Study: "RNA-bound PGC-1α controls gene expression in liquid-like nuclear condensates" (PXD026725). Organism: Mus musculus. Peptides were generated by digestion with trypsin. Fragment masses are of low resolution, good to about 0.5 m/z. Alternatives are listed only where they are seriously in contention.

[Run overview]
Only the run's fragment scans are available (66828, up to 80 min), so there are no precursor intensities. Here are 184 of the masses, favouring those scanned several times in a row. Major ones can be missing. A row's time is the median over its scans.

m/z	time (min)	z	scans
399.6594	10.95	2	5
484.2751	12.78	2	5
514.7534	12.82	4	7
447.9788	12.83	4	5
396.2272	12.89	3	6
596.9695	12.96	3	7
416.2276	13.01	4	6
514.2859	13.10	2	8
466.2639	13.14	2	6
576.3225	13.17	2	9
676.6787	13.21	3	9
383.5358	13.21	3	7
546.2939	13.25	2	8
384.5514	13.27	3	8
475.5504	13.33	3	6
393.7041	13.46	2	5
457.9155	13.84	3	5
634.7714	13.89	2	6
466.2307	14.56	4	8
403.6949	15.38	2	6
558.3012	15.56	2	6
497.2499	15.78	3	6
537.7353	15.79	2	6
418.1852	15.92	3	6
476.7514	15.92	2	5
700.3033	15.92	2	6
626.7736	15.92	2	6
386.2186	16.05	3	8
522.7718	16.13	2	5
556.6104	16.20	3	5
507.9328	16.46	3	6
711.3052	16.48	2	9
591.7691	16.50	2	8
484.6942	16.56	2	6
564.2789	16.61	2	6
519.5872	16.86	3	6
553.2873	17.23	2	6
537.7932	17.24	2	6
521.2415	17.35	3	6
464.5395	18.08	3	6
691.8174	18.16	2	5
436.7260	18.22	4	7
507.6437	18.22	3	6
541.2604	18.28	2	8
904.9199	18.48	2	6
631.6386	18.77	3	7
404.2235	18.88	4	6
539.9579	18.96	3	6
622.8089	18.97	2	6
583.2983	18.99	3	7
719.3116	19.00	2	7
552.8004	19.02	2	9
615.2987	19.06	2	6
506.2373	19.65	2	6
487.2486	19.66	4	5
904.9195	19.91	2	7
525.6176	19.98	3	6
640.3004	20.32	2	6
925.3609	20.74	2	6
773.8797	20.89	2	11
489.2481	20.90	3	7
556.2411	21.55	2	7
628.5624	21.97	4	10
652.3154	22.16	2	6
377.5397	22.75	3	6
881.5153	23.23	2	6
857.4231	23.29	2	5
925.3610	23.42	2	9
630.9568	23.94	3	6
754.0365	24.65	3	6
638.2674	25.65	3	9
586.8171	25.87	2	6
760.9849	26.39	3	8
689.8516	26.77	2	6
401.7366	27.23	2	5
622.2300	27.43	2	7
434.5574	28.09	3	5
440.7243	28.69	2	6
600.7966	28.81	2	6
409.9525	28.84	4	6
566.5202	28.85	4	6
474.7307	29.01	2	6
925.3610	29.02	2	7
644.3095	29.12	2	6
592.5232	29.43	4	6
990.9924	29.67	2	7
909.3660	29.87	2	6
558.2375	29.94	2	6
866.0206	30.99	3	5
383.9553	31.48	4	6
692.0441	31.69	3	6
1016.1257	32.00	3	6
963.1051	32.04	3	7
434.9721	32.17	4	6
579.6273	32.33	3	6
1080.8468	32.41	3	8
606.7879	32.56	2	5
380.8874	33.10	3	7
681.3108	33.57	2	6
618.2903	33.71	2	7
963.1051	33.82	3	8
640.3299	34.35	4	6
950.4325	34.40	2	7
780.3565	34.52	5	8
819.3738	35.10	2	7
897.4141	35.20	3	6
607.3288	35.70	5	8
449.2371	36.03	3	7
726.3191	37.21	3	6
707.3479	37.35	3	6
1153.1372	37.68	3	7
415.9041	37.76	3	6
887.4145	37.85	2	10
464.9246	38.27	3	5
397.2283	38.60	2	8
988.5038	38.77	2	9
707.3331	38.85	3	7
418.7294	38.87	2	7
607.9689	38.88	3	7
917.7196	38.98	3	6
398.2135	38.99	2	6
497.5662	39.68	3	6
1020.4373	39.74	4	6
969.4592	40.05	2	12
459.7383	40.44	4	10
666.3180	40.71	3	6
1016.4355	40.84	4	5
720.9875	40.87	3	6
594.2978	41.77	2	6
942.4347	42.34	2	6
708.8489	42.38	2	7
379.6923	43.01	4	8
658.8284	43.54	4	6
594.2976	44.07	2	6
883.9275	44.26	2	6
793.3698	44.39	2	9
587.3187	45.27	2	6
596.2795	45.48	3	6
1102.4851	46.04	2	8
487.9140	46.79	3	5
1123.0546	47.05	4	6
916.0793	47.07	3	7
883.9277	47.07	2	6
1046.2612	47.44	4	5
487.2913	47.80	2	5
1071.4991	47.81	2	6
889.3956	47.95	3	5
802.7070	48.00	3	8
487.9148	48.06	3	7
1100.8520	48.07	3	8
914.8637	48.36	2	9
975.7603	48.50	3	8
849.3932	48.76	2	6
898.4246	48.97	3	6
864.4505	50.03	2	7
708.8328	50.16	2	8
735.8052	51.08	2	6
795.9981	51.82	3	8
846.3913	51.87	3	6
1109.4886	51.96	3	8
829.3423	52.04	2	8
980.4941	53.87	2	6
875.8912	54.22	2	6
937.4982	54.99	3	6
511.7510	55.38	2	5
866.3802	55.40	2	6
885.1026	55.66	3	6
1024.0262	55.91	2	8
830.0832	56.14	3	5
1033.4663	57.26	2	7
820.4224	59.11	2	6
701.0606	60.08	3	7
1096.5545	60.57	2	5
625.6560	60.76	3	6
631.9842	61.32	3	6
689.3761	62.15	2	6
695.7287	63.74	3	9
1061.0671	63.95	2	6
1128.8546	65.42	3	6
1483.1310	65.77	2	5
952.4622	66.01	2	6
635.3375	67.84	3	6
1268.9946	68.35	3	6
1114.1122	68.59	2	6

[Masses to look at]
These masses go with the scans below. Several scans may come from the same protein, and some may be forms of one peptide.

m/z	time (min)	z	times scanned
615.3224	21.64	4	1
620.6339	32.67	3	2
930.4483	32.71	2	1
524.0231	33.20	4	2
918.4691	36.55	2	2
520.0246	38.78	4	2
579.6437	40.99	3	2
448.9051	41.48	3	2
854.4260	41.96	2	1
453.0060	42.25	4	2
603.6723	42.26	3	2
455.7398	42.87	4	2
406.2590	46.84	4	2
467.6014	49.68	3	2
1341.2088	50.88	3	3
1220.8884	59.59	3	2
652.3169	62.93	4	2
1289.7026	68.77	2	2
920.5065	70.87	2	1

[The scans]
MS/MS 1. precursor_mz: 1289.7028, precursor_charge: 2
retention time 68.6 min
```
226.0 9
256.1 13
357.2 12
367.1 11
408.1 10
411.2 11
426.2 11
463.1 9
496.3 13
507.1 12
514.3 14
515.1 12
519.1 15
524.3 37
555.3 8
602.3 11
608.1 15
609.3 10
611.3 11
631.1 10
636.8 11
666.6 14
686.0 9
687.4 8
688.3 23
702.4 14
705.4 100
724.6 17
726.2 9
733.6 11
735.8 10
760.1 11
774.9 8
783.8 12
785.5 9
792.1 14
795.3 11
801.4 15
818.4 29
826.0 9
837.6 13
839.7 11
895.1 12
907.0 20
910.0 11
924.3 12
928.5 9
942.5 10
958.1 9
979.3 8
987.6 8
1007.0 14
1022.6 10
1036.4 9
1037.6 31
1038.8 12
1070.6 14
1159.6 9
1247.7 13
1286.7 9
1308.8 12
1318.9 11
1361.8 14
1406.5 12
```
Peak annotations: {"507.1": "y(5)", "705.4": "y(7)", "818.4": "y(8)", "256.1": "b(3)", "514.3": "b(5)", "611.3": "b(6)", "1037.6": "b(10)", "1308.8": "b(13)", "688.3": "y(7)-17", "801.4": "y(8)-17", "496.3": "b(5)-18", "1038.8": "b(10) iso1"}
ID: AALEEPKGQIPSSLLLLLPTGSTEN
Est. probability: 0.90

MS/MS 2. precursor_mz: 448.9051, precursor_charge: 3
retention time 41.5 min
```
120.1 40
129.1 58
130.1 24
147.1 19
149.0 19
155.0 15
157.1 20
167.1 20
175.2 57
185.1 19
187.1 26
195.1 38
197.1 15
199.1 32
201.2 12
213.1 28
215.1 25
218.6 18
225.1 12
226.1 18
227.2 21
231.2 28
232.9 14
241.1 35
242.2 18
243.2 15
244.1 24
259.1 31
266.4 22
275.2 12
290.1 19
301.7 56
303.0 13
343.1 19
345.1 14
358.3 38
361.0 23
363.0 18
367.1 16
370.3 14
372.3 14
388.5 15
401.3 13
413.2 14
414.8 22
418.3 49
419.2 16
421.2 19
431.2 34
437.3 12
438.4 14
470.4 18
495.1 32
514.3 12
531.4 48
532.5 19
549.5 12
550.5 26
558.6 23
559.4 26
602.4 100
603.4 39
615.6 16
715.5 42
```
Peak annotations: {"175.2": "y(1)", "290.1": "y(2)", "418.3": "y(3)", "531.4": "y(4)", "602.4": "y(5)", "301.7": "y(5)^2+", "715.5": "y(6)", "358.3": "y(6)^2+", "414.8": "y(7)^2+", "259.1": "b(2)", "372.3": "b(6)^2+", "157.1": "y(1)-18", "401.3": "y(3)-17", "514.3": "y(4)-17", "241.1": "b(2)-18", "231.2": "a(2)", "419.2": "y(3) iso1", "532.5": "y(4) iso1", "603.4": "y(5) iso1"}
ID: EEEELIALKDR
Est. probability: 0.99

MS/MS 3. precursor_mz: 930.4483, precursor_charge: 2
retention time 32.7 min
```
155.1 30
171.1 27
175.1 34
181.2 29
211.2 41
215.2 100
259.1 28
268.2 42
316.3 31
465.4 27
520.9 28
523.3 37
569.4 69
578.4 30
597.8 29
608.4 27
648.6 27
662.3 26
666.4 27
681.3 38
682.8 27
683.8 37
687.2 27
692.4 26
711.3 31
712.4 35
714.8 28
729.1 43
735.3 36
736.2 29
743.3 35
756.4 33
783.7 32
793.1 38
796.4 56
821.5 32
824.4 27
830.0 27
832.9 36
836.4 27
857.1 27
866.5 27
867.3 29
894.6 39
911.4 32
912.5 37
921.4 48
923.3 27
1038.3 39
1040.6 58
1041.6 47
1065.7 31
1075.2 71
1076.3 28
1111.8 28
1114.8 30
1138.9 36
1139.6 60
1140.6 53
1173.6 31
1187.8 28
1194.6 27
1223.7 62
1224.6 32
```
Peak annotations: {"215.2": "y(2)", "836.4": "y(8)", "1173.6": "y(11)", "687.2": "b(6)", "824.4": "b(7)", "911.4": "b(8)", "1223.7": "b(11)", "211.2": "b(2)-18", "316.3": "y(3) or b(3)", "921.4": "precursor-18^2+", "1224.6": "b(11) iso1"}
ID: LDSDQQHSLQAHPSTPV
Est. probability: 0.99

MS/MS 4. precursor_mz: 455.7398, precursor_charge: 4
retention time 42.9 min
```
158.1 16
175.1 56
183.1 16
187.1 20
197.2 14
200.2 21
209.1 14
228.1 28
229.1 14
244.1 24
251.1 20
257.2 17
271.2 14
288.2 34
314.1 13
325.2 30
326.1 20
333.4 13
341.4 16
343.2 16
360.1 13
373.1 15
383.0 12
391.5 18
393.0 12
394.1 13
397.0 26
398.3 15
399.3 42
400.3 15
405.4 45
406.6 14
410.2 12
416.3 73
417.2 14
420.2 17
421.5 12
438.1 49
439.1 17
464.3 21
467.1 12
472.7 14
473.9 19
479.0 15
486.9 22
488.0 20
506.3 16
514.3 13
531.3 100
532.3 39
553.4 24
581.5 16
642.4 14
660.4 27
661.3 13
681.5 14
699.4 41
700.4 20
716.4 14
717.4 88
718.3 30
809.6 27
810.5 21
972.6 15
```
Peak annotations: {"175.1": "y(1)", "288.2": "y(2)", "416.3": "y(3)", "531.3": "y(4)", "660.4": "y(5)", "717.4": "y(6)", "506.3": "y(8)^2+", "257.2": "b(2)", "809.6": "b(7)", "405.4": "b(7)^2+", "972.6": "b(8)", "486.9": "b(8)^2+", "325.2": "b(8)^3+", "158.1": "y(1)-17", "271.2": "y(2)-17", "514.3": "y(4)-17", "642.4": "y(5)-18", "699.4": "y(6)-18", "553.4": "a(5)", "417.2": "y(3) iso1", "532.3": "y(4) iso1", "661.3": "y(5) iso1", "718.3": "y(6) iso1"}
ID: KKPLNIDYMGEDQLR
Est. probability: 0.99

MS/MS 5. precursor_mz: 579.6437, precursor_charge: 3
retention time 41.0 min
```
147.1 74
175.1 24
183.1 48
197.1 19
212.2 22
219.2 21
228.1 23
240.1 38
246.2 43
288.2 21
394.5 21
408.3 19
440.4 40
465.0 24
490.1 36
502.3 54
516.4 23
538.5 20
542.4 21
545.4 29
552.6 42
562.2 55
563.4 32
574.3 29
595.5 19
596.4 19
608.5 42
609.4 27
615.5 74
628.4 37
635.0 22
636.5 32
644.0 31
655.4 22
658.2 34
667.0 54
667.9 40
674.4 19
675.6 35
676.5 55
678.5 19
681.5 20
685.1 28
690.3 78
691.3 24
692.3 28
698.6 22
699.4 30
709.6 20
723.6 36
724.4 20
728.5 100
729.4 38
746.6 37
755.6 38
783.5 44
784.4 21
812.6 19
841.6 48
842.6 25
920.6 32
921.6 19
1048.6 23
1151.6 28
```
Peak annotations: {"147.1": "y(1)", "246.2": "y(2)", "636.5": "y(6)", "783.5": "y(7)", "920.6": "y(8)", "1048.6": "y(10)", "655.4": "y(12)^2+", "755.6": "y(14)^2+", "228.1": "b(2)", "542.4": "b(5)", "608.5": "b(12)^2+", "690.3": "b(13)^2+", "746.6": "b(14)^2+", "784.4": "y(7) iso1", "921.6": "y(8) iso1"}
ID: KVLSNM(+15.99)GAHFGGYLVK
Est. probability: 0.99

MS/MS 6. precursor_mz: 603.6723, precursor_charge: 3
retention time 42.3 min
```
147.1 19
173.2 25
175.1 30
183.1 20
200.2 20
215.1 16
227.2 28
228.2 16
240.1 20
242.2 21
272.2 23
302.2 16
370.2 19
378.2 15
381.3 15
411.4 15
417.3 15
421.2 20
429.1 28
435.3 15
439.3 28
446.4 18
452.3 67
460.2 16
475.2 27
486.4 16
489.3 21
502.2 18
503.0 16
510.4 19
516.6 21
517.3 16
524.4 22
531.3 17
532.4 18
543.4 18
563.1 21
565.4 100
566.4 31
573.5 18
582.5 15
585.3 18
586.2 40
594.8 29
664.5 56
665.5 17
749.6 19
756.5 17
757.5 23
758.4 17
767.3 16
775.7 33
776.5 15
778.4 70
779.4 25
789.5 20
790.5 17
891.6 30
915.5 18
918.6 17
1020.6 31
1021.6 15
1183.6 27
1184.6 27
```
Peak annotations: {"175.1": "y(1)", "452.3": "y(3)", "565.4": "y(4)", "664.5": "y(5)", "778.4": "y(6)", "891.6": "y(7)", "446.4": "y(7)^2+", "1020.6": "y(8)", "1183.6": "y(9)", "242.2": "b(2)", "370.2": "b(3)", "789.5": "b(6)", "918.6": "b(7)", "460.2": "b(7)^2+", "516.6": "b(8)^2+", "573.5": "b(9)^2+", "272.2": "y(2)-17", "566.4": "y(4) iso1", "665.5": "y(5) iso1", "779.4": "y(6) iso1", "1021.6": "y(8) iso1"}
ID: LKQQKYEINVLYNR
Est. probability: 0.99

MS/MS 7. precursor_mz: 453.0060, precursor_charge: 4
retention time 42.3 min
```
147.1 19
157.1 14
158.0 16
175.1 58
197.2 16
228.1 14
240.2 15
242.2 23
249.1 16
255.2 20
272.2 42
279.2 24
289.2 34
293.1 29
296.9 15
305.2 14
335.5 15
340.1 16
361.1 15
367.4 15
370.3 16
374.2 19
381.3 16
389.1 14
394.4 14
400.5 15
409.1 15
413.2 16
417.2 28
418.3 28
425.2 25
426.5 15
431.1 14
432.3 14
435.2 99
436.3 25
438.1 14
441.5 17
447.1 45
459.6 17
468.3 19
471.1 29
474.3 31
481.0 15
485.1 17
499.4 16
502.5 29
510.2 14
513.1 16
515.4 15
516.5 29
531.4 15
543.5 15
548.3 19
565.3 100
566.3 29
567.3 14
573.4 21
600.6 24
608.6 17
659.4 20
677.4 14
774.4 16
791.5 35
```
The same neutral mass as scan 6, in a different charge state and at about the same time. Recurring here: scan 6's b(2), b(3), b(8)^2+, b(9)^2+, y(1) and y(4).
Peak annotations: {"175.1": "y(1)", "289.2": "y(2)", "565.3": "y(4)", "242.2": "b(2)", "370.3": "b(3)", "516.5": "b(8)^2+", "573.4": "b(9)^2+", "272.2": "y(2)-17", "435.2": "y(3)-17", "436.3": "y(3)-17 iso1", "566.3": "y(4) iso1"}
ID: LKQQKYEINVLYNR
Est. probability: 0.99

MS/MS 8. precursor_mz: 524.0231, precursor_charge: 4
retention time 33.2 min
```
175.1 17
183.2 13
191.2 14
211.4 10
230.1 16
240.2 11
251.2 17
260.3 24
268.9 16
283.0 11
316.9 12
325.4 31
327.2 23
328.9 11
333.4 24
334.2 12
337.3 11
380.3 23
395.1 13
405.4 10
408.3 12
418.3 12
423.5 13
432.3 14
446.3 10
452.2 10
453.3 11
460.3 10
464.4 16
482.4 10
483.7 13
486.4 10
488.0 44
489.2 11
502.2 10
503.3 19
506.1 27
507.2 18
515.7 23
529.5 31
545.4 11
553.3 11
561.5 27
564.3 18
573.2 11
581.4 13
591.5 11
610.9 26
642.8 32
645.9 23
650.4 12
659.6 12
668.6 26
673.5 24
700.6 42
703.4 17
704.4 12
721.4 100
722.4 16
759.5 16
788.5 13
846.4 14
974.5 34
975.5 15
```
Peak annotations: {"432.3": "y(3)", "545.4": "y(4)", "673.5": "y(5)", "788.5": "y(6)", "974.5": "y(8)", "488.0": "y(8)^2+", "561.5": "y(9)^2+", "642.8": "y(10)^2+", "700.6": "y(11)^2+", "581.4": "b(5)", "405.4": "b(7)^2+", "240.2": "b(2)-17", "325.4": "b(8)^3+ or y(8)^3+", "337.3": "y(5)^2+ or b(3)-17", "975.5": "y(8) iso1"}
ID: KKPLNIDYM(+15.99)GEDQLREK
Est. probability: 0.99

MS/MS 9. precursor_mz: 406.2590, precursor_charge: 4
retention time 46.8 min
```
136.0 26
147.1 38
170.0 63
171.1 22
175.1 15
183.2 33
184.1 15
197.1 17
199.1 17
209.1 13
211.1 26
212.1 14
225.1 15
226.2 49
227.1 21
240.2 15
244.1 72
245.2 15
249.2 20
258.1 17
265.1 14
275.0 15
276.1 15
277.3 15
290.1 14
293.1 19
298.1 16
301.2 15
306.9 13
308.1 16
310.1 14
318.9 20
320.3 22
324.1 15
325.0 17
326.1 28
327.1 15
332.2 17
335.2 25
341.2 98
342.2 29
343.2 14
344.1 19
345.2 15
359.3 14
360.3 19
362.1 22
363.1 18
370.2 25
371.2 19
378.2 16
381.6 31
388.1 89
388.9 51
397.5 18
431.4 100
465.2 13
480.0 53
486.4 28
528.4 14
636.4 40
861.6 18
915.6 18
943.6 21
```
Peak annotations: {"147.1": "y(1)", "244.1": "y(2)", "341.2": "y(3)", "226.2": "b(2)", "332.2": "b(6)^2+", "861.6": "b(8)", "480.0": "b(9)^2+", "528.4": "b(10)^2+", "209.1": "b(2)-17", "381.6": "y(7)^2+ or b(7)^2+"}
ID: PKPSRPVVPPLIPPK
Est. probability: 0.99

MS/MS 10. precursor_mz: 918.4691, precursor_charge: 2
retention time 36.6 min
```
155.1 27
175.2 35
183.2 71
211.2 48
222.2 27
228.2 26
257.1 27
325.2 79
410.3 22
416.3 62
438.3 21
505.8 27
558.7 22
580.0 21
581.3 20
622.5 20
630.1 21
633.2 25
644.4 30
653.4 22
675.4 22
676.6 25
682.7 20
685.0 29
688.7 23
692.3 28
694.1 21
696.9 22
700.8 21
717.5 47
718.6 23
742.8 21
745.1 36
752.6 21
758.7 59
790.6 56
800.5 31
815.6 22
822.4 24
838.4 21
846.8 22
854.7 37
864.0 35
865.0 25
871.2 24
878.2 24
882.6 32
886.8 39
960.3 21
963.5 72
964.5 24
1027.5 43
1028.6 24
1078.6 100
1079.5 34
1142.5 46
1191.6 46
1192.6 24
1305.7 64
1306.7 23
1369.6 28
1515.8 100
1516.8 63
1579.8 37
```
Against scan 4, the neutral mass is about 15.99 Da heavier. Shared peaks include that scan's b(2), y(1), y(3) and y(6).
Peak annotations: {"175.2": "y(1)", "416.3": "y(3)", "717.5": "y(6)", "1027.5": "y(8)", "1142.5": "y(9)", "1369.6": "y(11)", "1579.8": "y(13)", "790.6": "y(13)^2+", "854.7": "y(14)^2+", "257.1": "b(2)", "581.3": "b(5)", "1305.7": "b(11)", "653.4": "b(11)^2+", "676.6": "b(6)-18 or y(11)-18^2+", "718.6": "y(6) iso1", "1028.6": "y(8) iso1", "1306.7": "b(11) iso1"}
ID: KKPLNIDYM(+15.99)GEDQLR
Est. probability: 0.99

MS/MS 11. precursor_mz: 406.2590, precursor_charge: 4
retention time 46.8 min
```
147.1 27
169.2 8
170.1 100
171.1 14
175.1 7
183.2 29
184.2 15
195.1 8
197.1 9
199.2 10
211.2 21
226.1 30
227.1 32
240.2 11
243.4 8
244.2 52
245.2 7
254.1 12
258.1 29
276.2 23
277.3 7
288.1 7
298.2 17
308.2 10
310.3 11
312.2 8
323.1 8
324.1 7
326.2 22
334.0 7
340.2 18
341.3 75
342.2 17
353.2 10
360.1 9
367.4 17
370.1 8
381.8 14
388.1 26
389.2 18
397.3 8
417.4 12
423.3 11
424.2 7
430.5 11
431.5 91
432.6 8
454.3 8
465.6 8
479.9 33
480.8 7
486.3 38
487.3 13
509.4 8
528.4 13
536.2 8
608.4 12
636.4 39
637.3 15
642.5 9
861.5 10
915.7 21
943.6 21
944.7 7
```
The same precursor as scan 9 and at about the same time. The peaks in common include scan 9's b(2), b(8), b(9)^2+, b(10)^2+, y(1), y(2) and y(3).
Peak annotations: {"147.1": "y(1)", "244.2": "y(2)", "341.3": "y(3)", "454.3": "y(4)", "226.1": "b(2)", "861.5": "b(8)", "431.5": "b(8)^2+", "288.1": "b(8)^3+", "479.9": "b(9)^2+", "528.4": "b(10)^2+"}
ID: PKPSRPVVPPLIPPK
Est. probability: 0.99

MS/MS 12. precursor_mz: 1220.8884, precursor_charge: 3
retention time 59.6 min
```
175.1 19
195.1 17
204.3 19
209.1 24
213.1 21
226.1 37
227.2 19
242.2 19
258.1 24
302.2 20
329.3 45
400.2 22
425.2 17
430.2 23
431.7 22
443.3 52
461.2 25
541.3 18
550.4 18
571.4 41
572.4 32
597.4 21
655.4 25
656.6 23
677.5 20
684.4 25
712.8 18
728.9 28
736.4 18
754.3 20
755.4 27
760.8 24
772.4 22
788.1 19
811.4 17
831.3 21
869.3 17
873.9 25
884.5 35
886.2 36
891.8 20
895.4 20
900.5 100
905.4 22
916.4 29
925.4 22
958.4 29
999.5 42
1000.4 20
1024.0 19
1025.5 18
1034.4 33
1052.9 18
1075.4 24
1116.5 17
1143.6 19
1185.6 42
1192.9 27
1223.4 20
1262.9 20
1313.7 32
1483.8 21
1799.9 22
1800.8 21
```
Peak annotations: {"175.1": "y(1)", "329.3": "y(3)", "443.3": "y(4)", "571.4": "y(5)", "684.4": "y(6)", "755.4": "y(7)", "884.5": "y(8)", "999.5": "y(9)", "1185.6": "y(10)", "1313.7": "y(12)", "1799.9": "y(18)", "900.5": "y(18)^2+", "1192.9": "y(24)^2+", "461.2": "b(4)", "905.4": "b(8)", "1075.4": "b(10)", "425.2": "y(4)-18", "213.1": "b(2)-18", "958.4": "b(9)-18", "1000.4": "y(9) iso1", "1800.8": "y(18) iso1"}
ID: TEETEEDAAVDSIGAETLPGTGSSGAWDEAIQNPGR
Est. probability: 0.90

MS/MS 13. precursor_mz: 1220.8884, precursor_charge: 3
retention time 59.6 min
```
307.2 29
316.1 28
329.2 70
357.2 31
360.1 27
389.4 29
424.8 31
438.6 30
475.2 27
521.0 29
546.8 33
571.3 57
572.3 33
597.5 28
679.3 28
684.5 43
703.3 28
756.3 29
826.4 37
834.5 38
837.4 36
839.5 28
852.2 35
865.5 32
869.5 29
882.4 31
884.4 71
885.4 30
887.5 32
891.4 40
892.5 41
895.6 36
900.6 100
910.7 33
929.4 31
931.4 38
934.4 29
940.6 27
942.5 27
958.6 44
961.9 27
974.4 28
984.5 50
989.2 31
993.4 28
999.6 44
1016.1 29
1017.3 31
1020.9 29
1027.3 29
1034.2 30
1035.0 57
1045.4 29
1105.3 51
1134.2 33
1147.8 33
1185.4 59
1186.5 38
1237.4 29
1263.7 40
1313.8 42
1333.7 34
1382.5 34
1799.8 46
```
Same precursor as scan 12 and at about the same time. The peaks in common include scan 12's y(5), y(6), y(8), y(9), y(10), y(12), y(18) and y(18)^2+.
Peak annotations: {"329.2": "y(3)", "571.3": "y(5)", "684.5": "y(6)", "884.4": "y(8)", "999.6": "y(9)", "1185.4": "y(10)", "1313.8": "y(12)", "852.2": "y(17)^2+", "1799.8": "y(18)", "900.6": "y(18)^2+", "360.1": "b(3)", "834.5": "b(7)", "931.4": "b(18)^2+", "885.4": "y(8) iso1", "1186.5": "y(10) iso1"}
ID: TEETEEDAAVDSIGAETLPGTGSSGAWDEAIQNPGR
Est. probability: 0.90

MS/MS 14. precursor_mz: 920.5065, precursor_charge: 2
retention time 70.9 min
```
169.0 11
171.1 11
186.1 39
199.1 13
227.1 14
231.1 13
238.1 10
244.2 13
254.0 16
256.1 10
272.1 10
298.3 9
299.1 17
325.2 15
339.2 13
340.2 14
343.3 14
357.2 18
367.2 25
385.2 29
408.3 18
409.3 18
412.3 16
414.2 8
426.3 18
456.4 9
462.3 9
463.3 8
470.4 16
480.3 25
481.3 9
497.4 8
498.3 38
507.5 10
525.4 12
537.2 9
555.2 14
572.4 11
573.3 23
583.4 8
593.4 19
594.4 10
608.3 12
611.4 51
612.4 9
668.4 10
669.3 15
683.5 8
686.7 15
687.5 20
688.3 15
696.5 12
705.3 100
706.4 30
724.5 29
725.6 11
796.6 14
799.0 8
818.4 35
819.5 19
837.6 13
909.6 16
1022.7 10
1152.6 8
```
Compared with scan 1, this peptide measures about 738.39 Da lighter. The peaks in common include that scan's y(7) and y(8). Moved by the same mass: that scan's b(10) to 299.1 (b(3) here).
Peak annotations: {"608.3": "y(6)", "705.3": "y(7)", "818.4": "y(8)", "186.1": "b(2)", "299.1": "b(3)", "683.5": "b(7)", "796.6": "b(8)", "909.6": "b(9)", "1022.7": "b(10)", "169.0": "b(2)-17", "706.4": "y(7) iso1", "819.5": "y(8) iso1"}
ID: GQIPSSLLLLLPTGSTEN
Est. probability: 0.99

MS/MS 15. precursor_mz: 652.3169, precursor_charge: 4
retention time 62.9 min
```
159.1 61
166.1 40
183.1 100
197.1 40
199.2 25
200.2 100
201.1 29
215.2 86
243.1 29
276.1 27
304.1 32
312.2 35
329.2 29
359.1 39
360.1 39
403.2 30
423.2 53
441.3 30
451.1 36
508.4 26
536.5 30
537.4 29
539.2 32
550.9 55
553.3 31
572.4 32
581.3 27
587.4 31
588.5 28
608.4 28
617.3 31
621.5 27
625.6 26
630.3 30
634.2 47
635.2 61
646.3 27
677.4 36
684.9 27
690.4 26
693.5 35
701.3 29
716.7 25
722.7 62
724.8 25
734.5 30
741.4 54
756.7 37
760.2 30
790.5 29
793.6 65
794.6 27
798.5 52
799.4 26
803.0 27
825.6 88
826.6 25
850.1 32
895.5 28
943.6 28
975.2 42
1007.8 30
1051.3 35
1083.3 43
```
Peak annotations: {"276.1": "y(2)", "423.2": "y(3)", "536.5": "y(4)", "798.5": "y(6)", "756.7": "y(12)^2+", "825.6": "y(13)^2+", "550.9": "y(13)^3+", "975.2": "y(15)^2+", "1083.3": "y(17)^2+", "722.7": "y(17)^3+", "760.2": "y(18)^3+", "200.2": "b(2)", "329.2": "b(3)", "630.3": "a(6)", "159.1": "W immonium", "799.4": "y(6) iso1"}
ID: AQELSEWIHQLESEKFDLM(+15.99)EK
Est. probability: 0.99

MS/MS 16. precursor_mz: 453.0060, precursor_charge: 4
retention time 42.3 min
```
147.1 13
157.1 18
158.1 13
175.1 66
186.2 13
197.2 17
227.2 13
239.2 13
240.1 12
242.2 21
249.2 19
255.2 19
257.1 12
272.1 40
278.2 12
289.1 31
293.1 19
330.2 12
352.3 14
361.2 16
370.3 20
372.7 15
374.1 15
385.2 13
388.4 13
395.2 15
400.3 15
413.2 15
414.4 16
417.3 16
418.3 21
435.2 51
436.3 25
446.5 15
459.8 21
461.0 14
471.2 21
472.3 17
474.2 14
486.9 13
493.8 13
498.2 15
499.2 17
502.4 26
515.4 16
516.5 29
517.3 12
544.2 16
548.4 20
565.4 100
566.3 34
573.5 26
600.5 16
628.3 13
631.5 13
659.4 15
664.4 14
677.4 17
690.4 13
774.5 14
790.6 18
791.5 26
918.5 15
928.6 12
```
The same precursor as scan 7 and at about the same time. Recurring here: that scan's b(2), b(3), b(8)^2+, b(9)^2+, y(1), y(2) and y(4).
Peak annotations: {"175.1": "y(1)", "289.1": "y(2)", "565.4": "y(4)", "664.4": "y(5)", "446.5": "y(7)^2+", "242.2": "b(2)", "370.3": "b(3)", "498.2": "b(4)", "395.2": "b(6)^2+", "918.5": "b(7)", "459.8": "b(7)^2+", "516.5": "b(8)^2+", "573.5": "b(9)^2+", "157.1": "y(1)-18", "435.2": "y(3)-17", "566.3": "y(4) iso1"}
ID: LKQQKYEINVLYNR
Est. probability: 0.99

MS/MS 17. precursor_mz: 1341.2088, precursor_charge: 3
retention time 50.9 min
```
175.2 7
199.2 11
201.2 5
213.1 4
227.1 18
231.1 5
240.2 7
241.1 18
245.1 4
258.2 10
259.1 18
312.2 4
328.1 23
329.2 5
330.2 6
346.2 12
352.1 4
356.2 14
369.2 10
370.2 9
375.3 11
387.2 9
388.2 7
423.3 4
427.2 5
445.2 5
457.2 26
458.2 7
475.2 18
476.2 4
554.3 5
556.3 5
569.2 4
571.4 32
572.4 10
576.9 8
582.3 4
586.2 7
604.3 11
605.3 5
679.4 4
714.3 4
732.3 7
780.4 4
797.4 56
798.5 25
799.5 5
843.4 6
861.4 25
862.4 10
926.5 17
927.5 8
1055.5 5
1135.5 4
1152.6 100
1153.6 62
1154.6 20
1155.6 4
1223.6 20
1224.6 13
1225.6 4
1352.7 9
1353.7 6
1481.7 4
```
Peak annotations: {"175.2": "y(1)", "375.3": "y(3)", "571.4": "y(5)", "797.4": "y(7)", "926.5": "y(8)", "1055.5": "y(9)", "1152.6": "y(10)", "576.9": "y(10)^2+", "1223.6": "y(11)", "1352.7": "y(12)", "1481.7": "y(13)", "245.1": "b(2)", "346.2": "b(3)", "475.2": "b(4)", "604.3": "b(5)", "732.3": "b(6)", "861.4": "b(7)", "554.3": "y(5)-17", "780.4": "y(7)-17", "227.1": "b(2)-18", "328.1": "b(3)-18", "457.2": "b(4)-18", "586.2": "b(5)-18", "714.3": "b(6)-18", "843.4": "b(7)-18", "458.2": "b(4)-18 iso1", "476.2": "b(4) iso1", "572.4": "y(5) iso1", "605.3": "b(5) iso1", "798.5": "y(7) iso1", "862.4": "b(7) iso1", "927.5": "y(8) iso1", "1153.6": "y(10) iso1", "1224.6": "y(11) iso1", "1353.7": "y(12) iso1"}
ID: (+42.01)-SDTEEQEYEEEQAEDEEAVEEEEAPEEPEPVAER
Est. probability: 0.99

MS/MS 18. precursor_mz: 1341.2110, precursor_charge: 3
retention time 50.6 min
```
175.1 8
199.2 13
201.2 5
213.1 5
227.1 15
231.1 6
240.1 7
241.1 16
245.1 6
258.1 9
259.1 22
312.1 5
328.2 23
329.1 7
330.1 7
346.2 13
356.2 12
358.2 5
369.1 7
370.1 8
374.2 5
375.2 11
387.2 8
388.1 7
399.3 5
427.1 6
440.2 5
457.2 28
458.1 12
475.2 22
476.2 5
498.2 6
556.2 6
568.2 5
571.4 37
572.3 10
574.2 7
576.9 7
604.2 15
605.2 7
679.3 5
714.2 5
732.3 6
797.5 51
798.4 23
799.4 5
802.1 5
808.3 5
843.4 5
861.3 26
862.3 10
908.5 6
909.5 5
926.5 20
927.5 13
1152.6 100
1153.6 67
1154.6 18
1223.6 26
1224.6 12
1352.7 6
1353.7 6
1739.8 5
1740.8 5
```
The same precursor as scan 17 and at about the same time. The peaks in common include scan 17's y(3), y(5), y(7), y(8), y(10), y(10)^2+, y(11) and y(12).
Peak annotations: {"175.1": "y(1)", "375.2": "y(3)", "571.4": "y(5)", "797.5": "y(7)", "399.3": "y(7)^2+", "926.5": "y(8)", "1152.6": "y(10)", "576.9": "y(10)^2+", "1223.6": "y(11)", "1352.7": "y(12)", "1739.8": "y(15)", "245.1": "b(2)", "346.2": "b(3)", "475.2": "b(4)", "604.2": "b(5)", "732.3": "b(6)", "861.3": "b(7)", "358.2": "y(3)-17", "908.5": "y(8)-18", "227.1": "b(2)-18", "328.2": "b(3)-18", "457.2": "b(4)-18", "714.2": "b(6)-18", "843.4": "b(7)-18", "476.2": "b(4) iso1", "572.3": "y(5) iso1", "605.2": "b(5) iso1", "798.4": "y(7) iso1", "862.3": "b(7) iso1", "927.5": "y(8) iso1", "1153.6": "y(10) iso1", "1224.6": "y(11) iso1", "1353.7": "y(12) iso1", "1740.8": "y(15) iso1"}
ID: (+42.01)-SDTEEQEYEEEQAEDEEAVEEEEAPEEPEPVAER
Est. probability: 0.90

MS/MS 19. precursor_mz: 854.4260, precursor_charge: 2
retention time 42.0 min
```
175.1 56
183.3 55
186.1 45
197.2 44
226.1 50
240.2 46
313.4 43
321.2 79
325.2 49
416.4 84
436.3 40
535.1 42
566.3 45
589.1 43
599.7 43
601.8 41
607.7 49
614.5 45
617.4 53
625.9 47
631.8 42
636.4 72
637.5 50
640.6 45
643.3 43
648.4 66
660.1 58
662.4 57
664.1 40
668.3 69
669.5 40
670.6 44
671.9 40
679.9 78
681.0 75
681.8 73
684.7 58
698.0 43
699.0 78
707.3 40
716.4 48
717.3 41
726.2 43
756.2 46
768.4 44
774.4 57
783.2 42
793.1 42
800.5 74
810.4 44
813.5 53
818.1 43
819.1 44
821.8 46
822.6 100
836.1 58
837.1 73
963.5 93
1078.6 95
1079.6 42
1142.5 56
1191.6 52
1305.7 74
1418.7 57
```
Peak annotations: {"175.1": "y(1)", "416.4": "y(3)", "660.1": "y(5)", "1142.5": "y(9)", "226.1": "b(2)", "566.3": "b(5)", "321.2": "b(3)-18", "436.3": "b(4)-17"}
ID: KPLNIDYM(+15.99)GEDQLR
Est. probability: 0.45

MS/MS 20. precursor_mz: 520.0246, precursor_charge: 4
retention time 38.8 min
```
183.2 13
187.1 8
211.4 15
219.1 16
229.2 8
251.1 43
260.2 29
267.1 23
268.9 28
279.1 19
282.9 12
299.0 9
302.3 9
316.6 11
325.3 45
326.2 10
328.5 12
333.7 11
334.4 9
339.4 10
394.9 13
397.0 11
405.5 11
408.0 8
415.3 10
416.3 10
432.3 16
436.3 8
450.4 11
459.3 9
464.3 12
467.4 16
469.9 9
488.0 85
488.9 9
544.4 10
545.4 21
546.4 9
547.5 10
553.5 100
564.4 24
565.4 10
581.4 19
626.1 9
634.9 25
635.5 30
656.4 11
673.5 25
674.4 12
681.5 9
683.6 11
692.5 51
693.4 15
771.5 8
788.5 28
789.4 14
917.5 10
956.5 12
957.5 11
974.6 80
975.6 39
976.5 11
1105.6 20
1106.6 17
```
Against scan 8, this peptide measures about 15.99 Da lighter. Shared peaks include scan 8's b(5), b(7)^2+, y(3), y(4), y(5), y(6), y(8) and y(8)^2+. Shifted by that mass, divided by the ion's charge: that scan's y(9)^2+ to 553.5, y(10)^2+ to 634.9, y(11)^2+ to 692.5.
Peak annotations: {"432.3": "y(3)", "545.4": "y(4)", "673.5": "y(5)", "788.5": "y(6)", "394.9": "y(6)^2+", "917.5": "y(7)", "459.3": "y(7)^2+", "974.6": "y(8)", "488.0": "y(8)^2+", "1105.6": "y(9)", "553.5": "y(9)^2+", "634.9": "y(10)^2+", "692.5": "y(11)^2+", "467.4": "b(4)", "581.4": "b(5)", "405.5": "b(7)^2+", "325.3": "b(8)^3+", "415.3": "y(3)-17", "656.4": "y(5)-17", "771.5": "y(6)-17", "450.4": "b(4)-17", "564.4": "b(5)-17", "229.2": "a(2)", "546.4": "y(4) iso1", "565.4": "b(5)-17 iso1", "674.4": "y(5) iso1", "789.4": "y(6) iso1", "975.6": "y(8) iso1", "1106.6": "y(9) iso1"}
ID: KKPLNIDYMGEDQLREK
Est. probability: 0.99

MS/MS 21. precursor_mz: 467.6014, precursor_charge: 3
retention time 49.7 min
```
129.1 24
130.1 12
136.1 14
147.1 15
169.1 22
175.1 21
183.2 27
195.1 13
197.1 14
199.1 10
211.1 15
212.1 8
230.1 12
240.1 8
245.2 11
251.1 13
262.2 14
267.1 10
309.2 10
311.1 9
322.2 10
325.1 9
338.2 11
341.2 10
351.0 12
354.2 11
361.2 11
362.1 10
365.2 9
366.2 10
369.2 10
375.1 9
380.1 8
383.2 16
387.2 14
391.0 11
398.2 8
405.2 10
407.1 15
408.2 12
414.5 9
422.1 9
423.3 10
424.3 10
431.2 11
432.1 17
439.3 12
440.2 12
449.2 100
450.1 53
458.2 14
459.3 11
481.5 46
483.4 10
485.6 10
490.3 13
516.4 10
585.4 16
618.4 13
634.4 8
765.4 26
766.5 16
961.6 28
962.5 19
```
Peak annotations: {"175.1": "y(1)", "262.2": "y(2)", "490.3": "y(4)", "618.4": "y(5)", "765.4": "y(6)", "961.6": "y(8)", "481.5": "y(8)^2+", "230.1": "b(2)", "440.2": "b(4)", "309.2": "b(3)-18", "423.3": "b(4)-17", "383.2": "y(6)^2+ or b(7)-18^2+", "766.5": "y(6) iso1", "962.5": "y(8) iso1"}
ID: TQPLPVFKVESR
Est. probability: 0.99

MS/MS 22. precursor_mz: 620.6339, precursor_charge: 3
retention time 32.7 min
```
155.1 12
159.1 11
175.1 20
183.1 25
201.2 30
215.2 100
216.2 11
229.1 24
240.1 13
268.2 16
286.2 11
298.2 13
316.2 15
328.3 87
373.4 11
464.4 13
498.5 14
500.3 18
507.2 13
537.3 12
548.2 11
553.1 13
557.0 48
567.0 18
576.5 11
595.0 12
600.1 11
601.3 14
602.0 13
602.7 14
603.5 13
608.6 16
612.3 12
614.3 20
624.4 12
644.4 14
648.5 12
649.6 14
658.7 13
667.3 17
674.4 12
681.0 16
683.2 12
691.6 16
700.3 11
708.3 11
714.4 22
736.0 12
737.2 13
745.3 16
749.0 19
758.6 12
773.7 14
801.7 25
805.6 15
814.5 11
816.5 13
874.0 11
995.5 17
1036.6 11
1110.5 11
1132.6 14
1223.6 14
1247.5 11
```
Peak annotations: {"215.2": "y(2)", "500.3": "y(5)", "708.3": "y(7)", "1036.6": "y(10)", "816.5": "y(15)^2+", "874.0": "y(16)^2+", "229.1": "b(2)", "1223.6": "b(11)", "612.3": "b(11)^2+", "681.0": "b(12)^2+", "603.5": "b(11)-18^2+", "814.5": "b(15)-18^2+", "201.2": "a(2)", "298.2": "y(3)-18 or b(3)-18", "316.2": "y(3) or b(3)"}
ID: LDSDQQHSLQAHPSTPV
Est. probability: 0.99

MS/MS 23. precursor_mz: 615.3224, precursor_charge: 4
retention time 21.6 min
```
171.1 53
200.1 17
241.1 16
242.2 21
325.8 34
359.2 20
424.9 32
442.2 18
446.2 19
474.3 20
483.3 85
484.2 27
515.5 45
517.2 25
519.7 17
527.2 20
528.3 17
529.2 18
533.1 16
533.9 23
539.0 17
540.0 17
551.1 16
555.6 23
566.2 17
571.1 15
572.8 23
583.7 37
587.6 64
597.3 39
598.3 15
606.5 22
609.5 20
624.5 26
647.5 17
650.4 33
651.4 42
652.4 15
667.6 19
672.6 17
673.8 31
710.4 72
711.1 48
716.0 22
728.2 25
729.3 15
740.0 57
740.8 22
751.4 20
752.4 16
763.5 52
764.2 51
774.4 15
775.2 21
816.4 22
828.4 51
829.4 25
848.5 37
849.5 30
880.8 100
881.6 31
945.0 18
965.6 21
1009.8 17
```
Peak annotations: {"359.2": "y(3)", "515.5": "y(5)", "751.4": "y(7)", "848.5": "y(8)", "424.9": "y(8)^2+", "710.4": "y(13)^2+", "774.4": "y(14)^2+", "880.8": "y(16)^2+", "587.6": "y(16)^3+", "945.0": "y(17)^2+", "1009.8": "y(18)^2+", "673.8": "y(18)^3+", "740.0": "y(20)^3+", "763.5": "y(21)^3+", "171.1": "b(2)", "242.2": "b(3)"}
ID: AVAAQEEPDKEGKEKPHVGVSPR
Est. probability: 0.99

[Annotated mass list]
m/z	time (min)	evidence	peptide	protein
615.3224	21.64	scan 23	AVAAQEEPDKEGKEKPHVGVSPR	Rsbn1
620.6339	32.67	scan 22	LDSDQQHSLQAHPSTPV	Rsbn1
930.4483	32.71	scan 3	LDSDQQHSLQAHPSTPV	Rsbn1
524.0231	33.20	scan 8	KKPLNIDYM(+15.99)GEDQLREK	Tnnt1
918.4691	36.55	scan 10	KKPLNIDYM(+15.99)GEDQLR	Tnnt1
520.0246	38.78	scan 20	KKPLNIDYMGEDQLREK	Tnnt1
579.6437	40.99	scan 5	KVLSNM(+15.99)GAHFGGYLVK	Tnnt1
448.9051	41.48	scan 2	EEEELIALKDR	Tnnt1
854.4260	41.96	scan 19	KPLNIDYM(+15.99)GEDQLR (only a guess)	Tnnt1, if the peptide is right
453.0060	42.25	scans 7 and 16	LKQQKYEINVLYNR	Tnnt1
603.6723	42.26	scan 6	LKQQKYEINVLYNR	Tnnt1
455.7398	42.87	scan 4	KKPLNIDYMGEDQLR	Tnnt1
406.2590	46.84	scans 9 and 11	PKPSRPVVPPLIPPK	Tnnt1
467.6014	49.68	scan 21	TQPLPVFKVESR	Rsbn1
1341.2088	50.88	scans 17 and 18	(+42.01)-SDTEEQEYEEEQAEDEEAVEEEEAPEEPEPVAER	Tnnt1
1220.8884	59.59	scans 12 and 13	TEETEEDAAVDSIGAETLPGTGSSGAWDEAIQNPGR	Col18a1
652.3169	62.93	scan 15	AQELSEWIHQLESEKFDLM(+15.99)EK	Tnnt1
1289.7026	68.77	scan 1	AALEEPKGQIPSSLLLLLPTGSTEN	Atxn2
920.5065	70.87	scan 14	GQIPSSLLLLLPTGSTEN	Atxn2

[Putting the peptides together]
- Scans 1 and 14: 2 peptides of Ataxin 2 (Atxn2, F6U2C2). These scans cover residues 905-929 of its 929 residues.
- Scans 2, 4, 5, 6, 7, 8, 9, 10, 11, 15, 16, 17, 18 and 20: 8 peptides of Troponin T, slow skeletal muscle (Tnnt1, O88346). These scans cover residues 2-35, 40-54, 92-102, 152-167 and 190-241 of its 262 residues. Scan 19 may belong here too.
- Scans 3, 21, 22 and 23: 3 peptides of Lysine-specific demethylase 9 (Rsbn1, Q80T69). These scans cover residues 60-82 and 767-795 of its 795 residues.